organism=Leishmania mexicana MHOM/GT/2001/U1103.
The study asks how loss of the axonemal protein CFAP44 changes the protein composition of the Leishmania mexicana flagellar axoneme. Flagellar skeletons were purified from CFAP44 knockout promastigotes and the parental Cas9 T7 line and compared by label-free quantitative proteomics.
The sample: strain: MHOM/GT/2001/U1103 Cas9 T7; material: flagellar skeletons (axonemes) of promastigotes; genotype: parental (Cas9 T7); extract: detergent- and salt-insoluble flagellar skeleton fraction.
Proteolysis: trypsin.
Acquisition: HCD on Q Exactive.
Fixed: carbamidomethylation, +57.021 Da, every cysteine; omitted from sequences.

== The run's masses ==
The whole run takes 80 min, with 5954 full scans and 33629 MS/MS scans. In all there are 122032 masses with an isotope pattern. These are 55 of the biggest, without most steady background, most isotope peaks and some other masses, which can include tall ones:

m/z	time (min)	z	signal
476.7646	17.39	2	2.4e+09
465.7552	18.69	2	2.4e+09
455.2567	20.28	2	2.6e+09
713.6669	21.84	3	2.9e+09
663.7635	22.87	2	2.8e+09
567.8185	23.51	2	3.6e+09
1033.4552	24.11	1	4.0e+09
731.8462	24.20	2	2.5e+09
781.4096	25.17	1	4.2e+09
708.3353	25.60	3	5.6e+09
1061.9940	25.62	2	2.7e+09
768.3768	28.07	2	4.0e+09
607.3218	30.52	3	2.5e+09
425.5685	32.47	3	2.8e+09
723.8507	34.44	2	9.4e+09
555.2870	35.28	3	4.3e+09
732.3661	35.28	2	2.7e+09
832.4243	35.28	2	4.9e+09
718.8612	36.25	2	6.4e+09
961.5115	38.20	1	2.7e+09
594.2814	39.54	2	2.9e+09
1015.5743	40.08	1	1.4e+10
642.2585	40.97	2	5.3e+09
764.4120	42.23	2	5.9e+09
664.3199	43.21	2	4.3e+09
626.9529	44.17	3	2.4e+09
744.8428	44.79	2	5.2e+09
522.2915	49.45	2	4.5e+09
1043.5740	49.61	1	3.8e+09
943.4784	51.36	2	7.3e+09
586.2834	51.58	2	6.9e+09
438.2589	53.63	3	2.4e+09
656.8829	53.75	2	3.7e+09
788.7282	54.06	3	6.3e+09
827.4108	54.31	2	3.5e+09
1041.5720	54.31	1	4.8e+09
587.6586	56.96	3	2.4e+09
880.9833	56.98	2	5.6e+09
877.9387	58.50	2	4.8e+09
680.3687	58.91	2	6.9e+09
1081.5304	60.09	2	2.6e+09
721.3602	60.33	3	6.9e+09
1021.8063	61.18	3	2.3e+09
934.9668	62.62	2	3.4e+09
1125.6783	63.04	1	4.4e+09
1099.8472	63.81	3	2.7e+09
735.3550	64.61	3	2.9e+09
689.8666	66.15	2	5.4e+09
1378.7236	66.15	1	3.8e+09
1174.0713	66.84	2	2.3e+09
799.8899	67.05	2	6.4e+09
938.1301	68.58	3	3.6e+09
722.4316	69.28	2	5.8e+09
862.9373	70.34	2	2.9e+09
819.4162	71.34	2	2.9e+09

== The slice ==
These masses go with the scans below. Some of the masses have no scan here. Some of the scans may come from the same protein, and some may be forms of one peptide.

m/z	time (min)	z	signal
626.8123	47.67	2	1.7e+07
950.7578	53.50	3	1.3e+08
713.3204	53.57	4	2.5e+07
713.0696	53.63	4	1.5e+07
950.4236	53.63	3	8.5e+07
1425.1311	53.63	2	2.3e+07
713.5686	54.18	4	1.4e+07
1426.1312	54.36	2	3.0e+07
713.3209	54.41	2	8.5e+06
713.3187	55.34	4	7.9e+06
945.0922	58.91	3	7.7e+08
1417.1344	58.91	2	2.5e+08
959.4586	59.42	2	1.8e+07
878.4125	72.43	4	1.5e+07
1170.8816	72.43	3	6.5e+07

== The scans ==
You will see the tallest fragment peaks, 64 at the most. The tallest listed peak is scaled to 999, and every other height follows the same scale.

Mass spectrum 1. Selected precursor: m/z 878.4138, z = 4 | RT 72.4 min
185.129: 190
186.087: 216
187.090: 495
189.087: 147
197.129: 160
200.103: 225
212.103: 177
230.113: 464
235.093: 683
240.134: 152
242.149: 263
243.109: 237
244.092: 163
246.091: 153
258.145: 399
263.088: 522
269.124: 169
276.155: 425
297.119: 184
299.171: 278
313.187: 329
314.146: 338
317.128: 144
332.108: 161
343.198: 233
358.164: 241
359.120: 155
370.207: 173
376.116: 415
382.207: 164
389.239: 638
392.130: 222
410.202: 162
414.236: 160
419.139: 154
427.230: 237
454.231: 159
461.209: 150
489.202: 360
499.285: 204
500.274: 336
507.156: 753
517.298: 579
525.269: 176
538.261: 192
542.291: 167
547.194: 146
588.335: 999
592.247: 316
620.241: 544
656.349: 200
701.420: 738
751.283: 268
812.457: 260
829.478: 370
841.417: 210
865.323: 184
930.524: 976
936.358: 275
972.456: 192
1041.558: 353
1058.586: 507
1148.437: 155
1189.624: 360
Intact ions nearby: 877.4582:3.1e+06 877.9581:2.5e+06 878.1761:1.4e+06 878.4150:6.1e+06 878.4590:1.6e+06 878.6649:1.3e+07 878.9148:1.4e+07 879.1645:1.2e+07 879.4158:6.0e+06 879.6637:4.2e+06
Annotation:
  276.155 y2 +EK
  389.239 y3 +L
  517.298 y4 +Q
  588.335 y5 +A
  701.420 y6 +L
  829.478 y7 +Q
  930.524 y8 +T
  1058.586 y9 +Q
  1189.624 y10 +M
  263.088 b2 +MM
  392.130 b3 +E
  507.156 b4 +D
  620.241 b5 +I
  751.283 b6 +M
  865.323 b7 +N
  936.358 b8 +A
  258.145 y2-H2O
  499.285 y4-H2O
  500.274 y4-NH3
  812.457 y7-NH3
  1041.558 y9-NH3
  1148.437 b10-NH3
  235.093 a2
  592.247 a5
  185.129 int(AL)
  186.087 int(NA)
  189.087 int(ST)
  200.103 int(AQ)
  212.103 int(TQ-H2O)
  230.113 int(TQ)
  242.149 int(QI)
  243.109 int(QN)
  244.092 int(DQ)
  246.091 int(MN)
  299.171 int(NAL)
  313.187 int(QLA)
  314.146 int(QNA)
  317.128 int(MNA)
  332.108 int(TDD)
  343.198 int(TQI)
  359.120 int(DDQ)
  370.207 int(QIQ)
  376.116 int(MED)
  414.236 int(ATQI)
  419.139 int(STDD)
  427.230 int(IQNA)
  489.202 int(MEDI)
Potential peptides:
1) MMEDIMNATQIQNALASTDDQMQTQLAQLEK	firm

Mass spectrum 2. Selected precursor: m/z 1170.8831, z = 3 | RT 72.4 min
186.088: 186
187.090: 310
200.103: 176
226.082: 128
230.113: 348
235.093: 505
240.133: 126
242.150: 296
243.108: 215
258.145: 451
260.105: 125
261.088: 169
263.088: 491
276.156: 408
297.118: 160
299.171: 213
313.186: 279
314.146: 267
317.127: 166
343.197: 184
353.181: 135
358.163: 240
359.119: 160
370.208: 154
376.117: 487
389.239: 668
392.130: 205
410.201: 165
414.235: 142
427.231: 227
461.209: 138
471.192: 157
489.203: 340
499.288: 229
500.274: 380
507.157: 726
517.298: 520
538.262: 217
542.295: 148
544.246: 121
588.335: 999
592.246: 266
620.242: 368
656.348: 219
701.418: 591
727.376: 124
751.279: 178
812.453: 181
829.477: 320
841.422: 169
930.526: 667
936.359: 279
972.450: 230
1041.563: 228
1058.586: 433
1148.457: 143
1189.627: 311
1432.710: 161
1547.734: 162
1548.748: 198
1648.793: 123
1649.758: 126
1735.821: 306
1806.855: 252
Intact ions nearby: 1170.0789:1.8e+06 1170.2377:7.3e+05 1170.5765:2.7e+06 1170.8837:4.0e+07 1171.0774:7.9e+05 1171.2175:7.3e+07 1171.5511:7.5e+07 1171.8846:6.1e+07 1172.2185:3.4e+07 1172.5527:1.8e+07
The same neutral mass as scan 1, in a different charge state and at about the same time. The peaks in common include scan 1's y3, y4, y5, y6, y7, y8, y9 and y10.
Annotation:
  276.156 y2 +EK
  389.239 y3 +L
  517.298 y4 +Q
  588.335 y5 +A
  701.418 y6 +L
  829.477 y7 +Q
  930.526 y8 +T
  1058.586 y9 +Q
  1189.627 y10 +M
  1432.710 y12 +DQ
  1547.734 y13 +D
  1648.793 y14 +T
  1735.821 y15 +S
  1806.855 y16 +A
  263.088 b2 +MM
  392.130 b3 +E
  507.157 b4 +D
  620.242 b5 +I
  751.279 b6 +M
  936.359 b8 +NA
  258.145 y2-H2O
  499.288 y4-H2O
  500.274 y4-NH3
  812.453 y7-NH3
  1041.563 y9-NH3
  235.093 a2
  592.246 a5
  186.088 int(NA)
  200.103 int(AQ)
  230.113 int(TQ)
  242.150 int(QI)
  243.108 int(QN)
  260.105 int(QM)
  261.088 int(ME)
  299.171 int(NAL)
  313.186 int(QLA)
  314.146 int(QNA)
  317.127 int(MNA)
  343.197 int(TQI)
  358.163 int(EDI)
  359.119 int(DDQ)
  370.208 int(QIQ)
  376.117 int(MED)
  414.235 int(ATQI)
  427.231 int(IQNA)
  489.203 int(MEDI)
  1548.748 y13 13C
Potential peptides:
1) MMEDIMNATQIQNALASTDDQMQTQLAQLEK	firm

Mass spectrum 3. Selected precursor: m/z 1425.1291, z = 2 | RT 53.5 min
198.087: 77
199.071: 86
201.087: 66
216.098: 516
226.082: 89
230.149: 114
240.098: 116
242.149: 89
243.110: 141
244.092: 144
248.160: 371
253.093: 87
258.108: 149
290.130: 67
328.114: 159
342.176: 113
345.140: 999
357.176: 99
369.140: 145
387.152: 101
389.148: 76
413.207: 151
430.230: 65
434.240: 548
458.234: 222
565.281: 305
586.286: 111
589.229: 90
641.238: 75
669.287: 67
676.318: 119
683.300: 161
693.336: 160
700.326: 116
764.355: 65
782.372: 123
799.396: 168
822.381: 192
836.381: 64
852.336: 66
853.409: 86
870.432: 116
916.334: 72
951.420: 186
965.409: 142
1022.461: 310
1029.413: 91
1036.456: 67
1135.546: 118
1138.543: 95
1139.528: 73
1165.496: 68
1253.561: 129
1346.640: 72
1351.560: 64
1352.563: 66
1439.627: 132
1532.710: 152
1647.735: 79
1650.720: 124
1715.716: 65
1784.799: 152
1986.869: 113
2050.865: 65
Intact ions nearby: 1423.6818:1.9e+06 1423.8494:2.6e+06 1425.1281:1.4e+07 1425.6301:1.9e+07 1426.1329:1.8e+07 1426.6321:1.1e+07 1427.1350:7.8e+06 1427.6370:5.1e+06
Annotation:
  248.160 y2 +TK
  434.240 y3 +W
  565.281 y4 +M
  693.336 y5 +Q
  822.381 y6 +E
  951.420 y7 +E
  1022.461 y8 +A
  1135.546 y9 +I
  2050.865 y17
  216.098 b2 +TN
  345.140 b3 +E
  586.286 b5 +IQ
  700.326 b6 +N
  799.396 b7 +V
  870.432 b8 +A
  1253.561 b11 +MHD
  1439.627 b13 +GE
  230.149 y2-H2O
  676.318 y5-NH3
  1346.640 y11-CH4SO
  1532.710 y13-CH4SO
  1647.735 y14-CH4SO
  1784.799 y15-CH4SO
  1986.869 y17-CH4SO
  198.087 b2-H2O
  199.071 b2-NH3
  328.114 b3-NH3
  683.300 b6-NH3
  782.372 b7-NH3
  853.409 b8-NH3
  1650.720 b15-CH4SO
  201.087 int(AE)
  226.082 int(NE-H2O)
  240.098 int(EQ-H2O)
  242.149 int(IQ)
  243.110 int(QN)
  244.092 int(NE)
  253.093 int(HD)
  258.108 int(EQ)
  342.176 int(QNV)
  357.176 int(NEI)
  369.140 int(EEQ-H2O)
  387.152 int(EEQ)
  389.148 int(EQM)
Potential peptides:
1) TNEIQNVAMHDGEM[Oxidation]QIAEEQMWTK	firm

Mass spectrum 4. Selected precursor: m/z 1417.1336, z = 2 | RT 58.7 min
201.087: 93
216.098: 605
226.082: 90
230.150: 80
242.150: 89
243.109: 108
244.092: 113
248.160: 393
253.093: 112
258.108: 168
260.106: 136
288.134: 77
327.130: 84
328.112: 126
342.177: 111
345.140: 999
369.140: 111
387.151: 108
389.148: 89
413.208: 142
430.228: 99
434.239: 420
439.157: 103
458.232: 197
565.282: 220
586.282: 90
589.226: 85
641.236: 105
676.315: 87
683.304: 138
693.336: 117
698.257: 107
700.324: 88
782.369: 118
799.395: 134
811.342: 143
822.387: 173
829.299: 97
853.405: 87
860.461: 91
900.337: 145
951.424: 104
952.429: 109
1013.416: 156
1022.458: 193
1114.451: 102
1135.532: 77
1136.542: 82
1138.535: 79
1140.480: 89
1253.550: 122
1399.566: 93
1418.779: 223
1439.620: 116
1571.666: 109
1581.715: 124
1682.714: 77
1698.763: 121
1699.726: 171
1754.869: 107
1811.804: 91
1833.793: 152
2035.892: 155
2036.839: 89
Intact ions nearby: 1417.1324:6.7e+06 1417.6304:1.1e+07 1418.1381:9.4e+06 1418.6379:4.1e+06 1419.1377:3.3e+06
Against scan 3, the neutral mass is about 15.99 Da lighter. Recurring here: scan 3's y2, y3, y4, y5, y6, y7, y8 and y9.
Annotation:
  248.160 y2 +TK
  434.239 y3 +W
  565.282 y4 +M
  693.336 y5 +Q
  822.387 y6 +E
  951.424 y7 +E
  1022.458 y8 +A
  1135.532 y9 +I
  216.098 b2 +TN
  345.140 b3 +E
  586.282 b5 +IQ
  700.324 b6 +N
  799.395 b7 +V
  1138.535 b10 +AMH
  1253.550 b11 +D
  1439.620 b13 +GE
  1811.804 b16 +MQI
  230.150 y2-H2O
  676.315 y5-NH3
  327.130 b3-H2O
  328.112 b3-NH3
  683.304 b6-NH3
  782.369 b7-NH3
  853.405 b8-NH3
  201.087 int(AE)
  226.082 int(NE-H2O)
  242.150 int(IQ)
  243.109 int(QN)
  244.092 int(NE)
  253.093 int(HD)
  258.108 int(EQ)
  260.106 int(MQ)
  288.134 int(WT)
  342.177 int(QNV)
  369.140 int(EEQ-H2O)
  387.151 int(EEQ)
  389.148 int(EMQ)
  439.157 int(HDGE)
  952.429 y7 13C
  1136.542 y9 13C
Potential peptides:
1) TNEIQNVAMHDGEMQIAEEQMWTK	firm

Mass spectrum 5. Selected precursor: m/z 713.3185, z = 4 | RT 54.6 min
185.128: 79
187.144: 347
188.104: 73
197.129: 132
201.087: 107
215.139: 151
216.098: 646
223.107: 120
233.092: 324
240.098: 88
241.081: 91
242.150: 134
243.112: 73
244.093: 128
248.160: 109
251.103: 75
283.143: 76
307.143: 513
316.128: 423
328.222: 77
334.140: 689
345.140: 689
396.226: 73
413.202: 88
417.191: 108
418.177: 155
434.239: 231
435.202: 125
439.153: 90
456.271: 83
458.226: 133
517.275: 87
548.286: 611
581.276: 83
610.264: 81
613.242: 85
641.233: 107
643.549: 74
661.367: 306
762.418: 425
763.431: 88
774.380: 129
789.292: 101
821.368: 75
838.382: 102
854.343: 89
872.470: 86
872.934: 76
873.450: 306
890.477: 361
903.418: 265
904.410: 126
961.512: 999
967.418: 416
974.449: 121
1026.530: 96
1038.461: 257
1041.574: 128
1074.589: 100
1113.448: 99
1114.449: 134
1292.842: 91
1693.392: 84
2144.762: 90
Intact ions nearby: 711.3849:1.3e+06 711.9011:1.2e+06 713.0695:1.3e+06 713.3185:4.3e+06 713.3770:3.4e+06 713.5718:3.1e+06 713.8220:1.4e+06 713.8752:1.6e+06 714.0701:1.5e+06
Annotation:
  248.160 y2 +TK
  434.239 y3 +W
  581.276 y4 +M[Oxidation]
  838.382 y6 +EQ
  967.418 y7 +E
  1038.461 y8 +A
  216.098 b2 +TN
  345.140 b3 +E
  458.226 b4 +I
  517.275 y4-CH4SO
  774.380 y6-CH4SO
  903.418 y7-CH4SO
  188.104 a2
  439.153 int(HDGE)
Potential peptides:
1) TNEIQNVAMHDGEMQIAEEQM[Oxidation]WTK with an M+1 precursor	fair
2) TNEIQN[Deamidated]VAMHDGEMQIAEEQM[Oxidation]WTK	speculative
The 1 Da shift has two readings: isotope or deamidation.

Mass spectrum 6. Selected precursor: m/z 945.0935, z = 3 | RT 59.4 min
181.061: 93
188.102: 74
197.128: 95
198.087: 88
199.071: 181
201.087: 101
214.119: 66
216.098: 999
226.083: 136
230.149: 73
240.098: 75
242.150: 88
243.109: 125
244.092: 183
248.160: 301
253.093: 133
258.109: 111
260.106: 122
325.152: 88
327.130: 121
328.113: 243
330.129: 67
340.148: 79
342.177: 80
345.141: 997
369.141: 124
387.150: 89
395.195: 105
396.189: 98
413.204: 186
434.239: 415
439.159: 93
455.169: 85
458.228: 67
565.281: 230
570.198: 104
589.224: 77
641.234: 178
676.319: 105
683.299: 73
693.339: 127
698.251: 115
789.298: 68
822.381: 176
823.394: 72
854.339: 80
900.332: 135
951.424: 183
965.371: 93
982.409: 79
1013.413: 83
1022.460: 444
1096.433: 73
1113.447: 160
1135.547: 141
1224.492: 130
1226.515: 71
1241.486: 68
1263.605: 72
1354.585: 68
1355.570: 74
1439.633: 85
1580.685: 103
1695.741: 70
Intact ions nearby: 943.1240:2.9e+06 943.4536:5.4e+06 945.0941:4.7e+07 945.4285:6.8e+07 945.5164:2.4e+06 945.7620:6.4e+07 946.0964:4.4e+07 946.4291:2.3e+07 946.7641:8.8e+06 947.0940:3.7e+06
The same neutral mass as scan 4, in a different charge state. Recurring here: that scan's y2, y3, y4, y5, y6, y7, y8 and y9.
Annotation:
  248.160 y2 +TK
  434.239 y3 +W
  565.281 y4 +M
  693.339 y5 +Q
  822.381 y6 +E
  951.424 y7 +E
  1022.460 y8 +A
  1135.547 y9 +I
  1263.605 y10 +Q
  1695.741 y14
  216.098 b2 +TN
  345.141 b3 +E
  458.228 b4 +I
  1439.633 b13
  230.149 y2-H2O
  676.319 y5-NH3
  198.087 b2-H2O
  199.071 b2-NH3
  327.130 b3-H2O
  328.113 b3-NH3
  683.299 b6-NH3
  188.102 a2
  201.087 int(AE)
  214.119 int(NV)
  226.083 int(NE-H2O)
  240.098 int(EQ-H2O)
  242.150 int(IQ)
  243.109 int(QN)
  244.092 int(NE)
  253.093 int(HD)
  258.109 int(EQ)
  260.106 int(MQ)
  330.129 int(AEE)
  342.177 int(QNV)
  369.141 int(EEQ-H2O)
  387.150 int(EEQ)
  439.159 int(HDGE)
  455.169 int(AMHD)
Potential peptides:
1) TNEIQNVAMHDGEMQIAEEQMWTK	firm

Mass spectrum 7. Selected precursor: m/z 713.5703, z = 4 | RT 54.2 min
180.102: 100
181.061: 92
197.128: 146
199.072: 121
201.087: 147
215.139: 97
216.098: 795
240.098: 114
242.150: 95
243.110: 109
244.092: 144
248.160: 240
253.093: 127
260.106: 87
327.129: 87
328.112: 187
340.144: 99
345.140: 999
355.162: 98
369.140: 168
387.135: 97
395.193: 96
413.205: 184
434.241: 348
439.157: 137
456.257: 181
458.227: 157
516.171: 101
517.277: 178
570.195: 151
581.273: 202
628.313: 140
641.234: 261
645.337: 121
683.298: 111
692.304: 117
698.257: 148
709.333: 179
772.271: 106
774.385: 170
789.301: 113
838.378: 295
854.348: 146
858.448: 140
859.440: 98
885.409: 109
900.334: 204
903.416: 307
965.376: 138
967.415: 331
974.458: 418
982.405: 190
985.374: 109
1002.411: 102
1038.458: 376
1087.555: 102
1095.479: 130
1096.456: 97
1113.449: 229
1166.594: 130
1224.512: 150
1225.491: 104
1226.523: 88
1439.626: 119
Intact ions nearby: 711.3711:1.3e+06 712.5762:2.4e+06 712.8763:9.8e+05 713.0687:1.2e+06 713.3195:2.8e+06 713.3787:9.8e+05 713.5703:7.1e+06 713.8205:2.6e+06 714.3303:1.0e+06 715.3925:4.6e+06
Annotation:
  248.160 y2 +TK
  434.241 y3 +W
  581.273 y4 +M[Oxidation]
  709.333 y5 +Q
  838.378 y6 +E
  967.415 y7 +E
  1038.458 y8 +A
  216.098 b2 +TN
  345.140 b3 +E
  458.227 b4 +I
  1439.626 b13
  517.277 y4-CH4SO
  645.337 y5-CH4SO
  692.304 y5-NH3
  903.416 y7-CH4SO
  974.458 y8-CH4SO
  199.072 b2-NH3
  327.129 b3-H2O
  328.112 b3-NH3
  683.298 b6-NH3
  201.087 int(AE)
  242.150 int(IQ)
  243.110 int(QN)
  244.092 int(NE)
  253.093 int(HD)
  260.106 int(MQ)
  340.144 int(AMH)
  439.157 int(HDGE)
Potential peptides:
1) TNEIQNVAMHDGEMQIAEEQM[Oxidation]WTK with an M+2 precursor	good

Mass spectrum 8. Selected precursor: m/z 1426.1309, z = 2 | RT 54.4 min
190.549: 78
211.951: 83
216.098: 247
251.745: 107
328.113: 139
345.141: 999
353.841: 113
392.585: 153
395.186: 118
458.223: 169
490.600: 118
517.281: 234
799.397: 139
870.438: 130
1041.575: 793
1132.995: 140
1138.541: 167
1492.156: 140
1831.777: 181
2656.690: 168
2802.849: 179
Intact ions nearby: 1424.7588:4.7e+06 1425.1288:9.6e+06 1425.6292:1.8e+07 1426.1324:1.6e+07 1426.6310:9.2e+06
Annotation:
  216.098 b2 +TN
  345.141 b3 +E
  458.223 b4 +I
  799.397 b7 +QNV
  870.438 b8 +A
  1138.541 b10 +MH
  517.281 y4-CH4SO
  1831.777 y15-NH3
  328.113 b3-NH3
Potential peptides:
1) TNEIQNVAMHDGEMQIAEEQM[Oxidation]WTK with an M+2 precursor	tentative
2) TNEIQNVAMHDGEM[Oxidation]QIAEEQMWTK with an M+2 precursor	speculative
Positional isomers that this scan does not fully resolve.

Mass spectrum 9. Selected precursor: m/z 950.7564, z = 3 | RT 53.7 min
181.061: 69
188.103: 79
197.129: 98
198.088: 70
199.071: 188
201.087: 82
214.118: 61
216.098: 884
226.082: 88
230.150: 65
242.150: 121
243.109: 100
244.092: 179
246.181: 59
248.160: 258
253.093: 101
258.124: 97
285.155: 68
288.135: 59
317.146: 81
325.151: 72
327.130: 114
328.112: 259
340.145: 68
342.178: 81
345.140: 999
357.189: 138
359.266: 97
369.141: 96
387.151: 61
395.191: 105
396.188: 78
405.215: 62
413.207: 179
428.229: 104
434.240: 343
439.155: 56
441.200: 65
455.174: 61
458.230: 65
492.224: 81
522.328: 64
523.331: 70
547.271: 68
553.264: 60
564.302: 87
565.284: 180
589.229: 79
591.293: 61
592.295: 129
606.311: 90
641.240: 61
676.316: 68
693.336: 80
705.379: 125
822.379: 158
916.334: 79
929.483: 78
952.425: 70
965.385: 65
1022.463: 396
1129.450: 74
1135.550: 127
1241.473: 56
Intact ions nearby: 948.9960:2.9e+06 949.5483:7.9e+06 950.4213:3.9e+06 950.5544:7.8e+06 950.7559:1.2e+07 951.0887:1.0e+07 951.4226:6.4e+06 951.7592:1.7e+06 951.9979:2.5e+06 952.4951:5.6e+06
Annotation:
  248.160 y2 +TK
  434.240 y3 +W
  565.284 y4 +M
  693.336 y5 +Q
  822.379 y6 +E
  1022.463 y8 +AE
  1135.550 y9 +I
  216.098 b2 +TN
  345.140 b3 +E
  458.230 b4 +I
  230.150 y2-H2O
  547.271 y4-H2O
  676.316 y5-NH3
  198.088 b2-H2O
  199.071 b2-NH3
  327.130 b3-H2O
  328.112 b3-NH3
  441.200 b4-NH3
  188.103 a2
  317.146 a3
  201.087 int(AE)
  214.118 int(NV)
  226.082 int(NE-H2O)
  242.150 int(IQ)
  243.109 int(QN)
  244.092 int(NE)
  253.093 int(HD)
  285.155 int(NVA)
  288.135 int(WT)
  340.145 int(AMH)
  342.178 int(QNV)
  369.141 int(EEQ-H2O)
  387.151 int(EEQ)
  439.155 int(HDGE)
  455.174 int(AMHD)
Potential peptides:
1) TNEIQNVAMHDGEM[Oxidation]QIAEEQMWTK with an M+1 precursor	tentative
2) TNEIQNVAM[Oxidation]HDGEMQIAEEQMWTK with an M+1 precursor	speculative
3) TNEIQN[Deamidated]VAMHDGEM[Oxidation]QIAEEQMWTK	speculative

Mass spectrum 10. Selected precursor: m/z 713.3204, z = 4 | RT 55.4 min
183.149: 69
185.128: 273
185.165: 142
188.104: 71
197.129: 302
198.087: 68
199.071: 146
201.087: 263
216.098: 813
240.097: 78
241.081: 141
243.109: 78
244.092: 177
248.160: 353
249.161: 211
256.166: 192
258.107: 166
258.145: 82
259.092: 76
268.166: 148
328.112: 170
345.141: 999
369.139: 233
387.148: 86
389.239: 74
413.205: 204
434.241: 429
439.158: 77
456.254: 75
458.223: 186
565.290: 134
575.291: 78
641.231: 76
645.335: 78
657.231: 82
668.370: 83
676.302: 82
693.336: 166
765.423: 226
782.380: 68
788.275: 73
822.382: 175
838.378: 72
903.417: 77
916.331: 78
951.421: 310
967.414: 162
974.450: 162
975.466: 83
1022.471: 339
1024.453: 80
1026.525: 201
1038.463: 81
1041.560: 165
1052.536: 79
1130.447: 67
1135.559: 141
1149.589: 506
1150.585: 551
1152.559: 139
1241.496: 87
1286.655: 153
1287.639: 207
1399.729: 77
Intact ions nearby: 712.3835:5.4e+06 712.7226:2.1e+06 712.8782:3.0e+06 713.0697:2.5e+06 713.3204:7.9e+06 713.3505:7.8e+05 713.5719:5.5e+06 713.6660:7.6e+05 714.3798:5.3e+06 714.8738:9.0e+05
Annotation:
  248.160 y2 +TK
  434.241 y3 +W
  565.290 y4 +M
  693.336 y5 +Q
  822.382 y6 +E
  951.421 y7 +E
  1022.471 y8 +A
  1135.559 y9 +I
  216.098 b2 +TN
  345.141 b3 +E
  458.223 b4 +I
  676.302 y5-NH3
  198.087 b2-H2O
  199.071 b2-NH3
  328.112 b3-NH3
  782.380 b7-NH3
  188.104 a2
  185.128 int(IA)
  201.087 int(AE)
  240.097 int(EQ-H2O)
  241.081 int(EE-H2O)
  243.109 int(QN)
  244.092 int(NE)
  258.107 int(EQ)
  259.092 int(EE)
  369.139 int(EEQ-H2O)
  387.148 int(EEQ)
  439.158 int(HDGE)
Potential peptides:
1) TNEIQNVAM[Oxidation]HDGEMQIAEEQMWTK with an M+1 precursor	tentative
2) TNEIQNVAMHDGEM[Oxidation]QIAEEQMWTK with an M+1 precursor	tentative
Positional isomers that this scan does not fully resolve.

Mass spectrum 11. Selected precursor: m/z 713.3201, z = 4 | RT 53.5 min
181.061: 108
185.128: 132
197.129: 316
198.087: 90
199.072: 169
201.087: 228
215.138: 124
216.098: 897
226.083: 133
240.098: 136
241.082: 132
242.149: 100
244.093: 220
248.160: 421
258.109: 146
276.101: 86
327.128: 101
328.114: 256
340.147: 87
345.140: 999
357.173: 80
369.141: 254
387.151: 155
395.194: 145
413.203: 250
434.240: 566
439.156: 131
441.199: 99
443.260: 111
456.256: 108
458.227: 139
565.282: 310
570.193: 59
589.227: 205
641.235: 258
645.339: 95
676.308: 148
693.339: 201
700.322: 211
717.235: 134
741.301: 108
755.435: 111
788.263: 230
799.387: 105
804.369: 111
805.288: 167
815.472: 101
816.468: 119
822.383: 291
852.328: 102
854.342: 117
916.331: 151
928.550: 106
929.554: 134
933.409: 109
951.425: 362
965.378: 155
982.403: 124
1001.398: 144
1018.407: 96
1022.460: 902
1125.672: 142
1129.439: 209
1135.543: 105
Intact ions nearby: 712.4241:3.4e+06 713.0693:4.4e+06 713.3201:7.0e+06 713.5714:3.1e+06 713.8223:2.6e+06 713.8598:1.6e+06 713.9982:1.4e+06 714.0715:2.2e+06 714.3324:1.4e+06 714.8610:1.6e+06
Annotation:
  248.160 y2 +TK
  434.240 y3 +W
  565.282 y4 +M
  693.339 y5 +Q
  822.383 y6 +E
  951.425 y7 +E
  1022.460 y8 +A
  1135.543 y9 +I
  216.098 b2 +TN
  345.140 b3 +E
  458.227 b4 +I
  700.322 b6 +QN
  799.387 b7 +V
  676.308 y5-NH3
  804.369 y6-H2O
  933.409 y7-H2O
  198.087 b2-H2O
  199.072 b2-NH3
  327.128 b3-H2O
  328.114 b3-NH3
  441.199 b4-NH3
  185.128 int(IA)
  201.087 int(AE)
  226.083 int(NE-H2O)
  240.098 int(EQ-H2O)
  242.149 int(IQ)
  244.093 int(NE)
  258.109 int(EQ)
  369.141 int(EEQ-H2O)
  387.151 int(EEQ)
  439.156 int(HDGE)
Potential peptides:
1) TNEIQNVAM[Oxidation]HDGEMQIAEEQMWTK with an M+1 precursor	tentative
2) TNEIQNVAMHDGEM[Oxidation]QIAEEQMWTK with an M+1 precursor	tentative
Positional isomers that this scan does not fully resolve.

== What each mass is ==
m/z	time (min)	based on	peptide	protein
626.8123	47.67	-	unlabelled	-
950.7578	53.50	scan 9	TNEIQNVAMHDGEM[Oxidation]QIAEEQMWTK with an M+1 precursor (modification uncertain)	Paraflagellar rod protein 1D (E9ALP7)
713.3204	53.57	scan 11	TNEIQNVAM[Oxidation]HDGEMQIAEEQMWTK with an M+1 precursor (site uncertain)	Paraflagellar rod protein 1D (E9ALP7)
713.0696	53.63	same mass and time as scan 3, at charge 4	TNEIQNVAMHDGEM[Oxidation]QIAEEQMWTK	Paraflagellar rod protein 1D (E9ALP7)
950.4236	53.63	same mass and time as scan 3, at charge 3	TNEIQNVAMHDGEM[Oxidation]QIAEEQMWTK	Paraflagellar rod protein 1D (E9ALP7)
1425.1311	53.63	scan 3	TNEIQNVAMHDGEM[Oxidation]QIAEEQMWTK	Paraflagellar rod protein 1D (E9ALP7)
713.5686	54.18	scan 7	TNEIQNVAMHDGEMQIAEEQM[Oxidation]WTK with an M+2 precursor	Paraflagellar rod protein 1D (E9ALP7)
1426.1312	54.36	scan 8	TNEIQNVAMHDGEMQIAEEQM[Oxidation]WTK with an M+2 precursor (only a guess)	Paraflagellar rod protein 1D (E9ALP7), if the peptide is right
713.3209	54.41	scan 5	TNEIQNVAMHDGEMQIAEEQM[Oxidation]WTK with an M+1 precursor (uncertain)	Paraflagellar rod protein 1D (E9ALP7), if the peptide is right
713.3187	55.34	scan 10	TNEIQNVAM[Oxidation]HDGEMQIAEEQMWTK with an M+1 precursor (site uncertain)	Paraflagellar rod protein 1D (E9ALP7)
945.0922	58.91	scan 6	TNEIQNVAMHDGEMQIAEEQMWTK	Paraflagellar rod protein 1D (E9ALP7)
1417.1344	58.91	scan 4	TNEIQNVAMHDGEMQIAEEQMWTK	Paraflagellar rod protein 1D (E9ALP7)
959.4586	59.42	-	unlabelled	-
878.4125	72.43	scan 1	MMEDIMNATQIQNALASTDDQMQTQLAQLEK	Paraflagellar rod protein 1D (E9ALP7)
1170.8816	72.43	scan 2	MMEDIMNATQIQNALASTDDQMQTQLAQLEK	Paraflagellar rod protein 1D (E9ALP7)

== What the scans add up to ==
- Scans 1, 2, 3, 4, 6, 7, 9, 10 and 11: 2 peptides of Paraflagellar rod protein 1D (LMXM_08_29_1760, E9ALP7). These scans cover residues 166-220 of its 595 residues. Scans 5 and 8 may belong here too.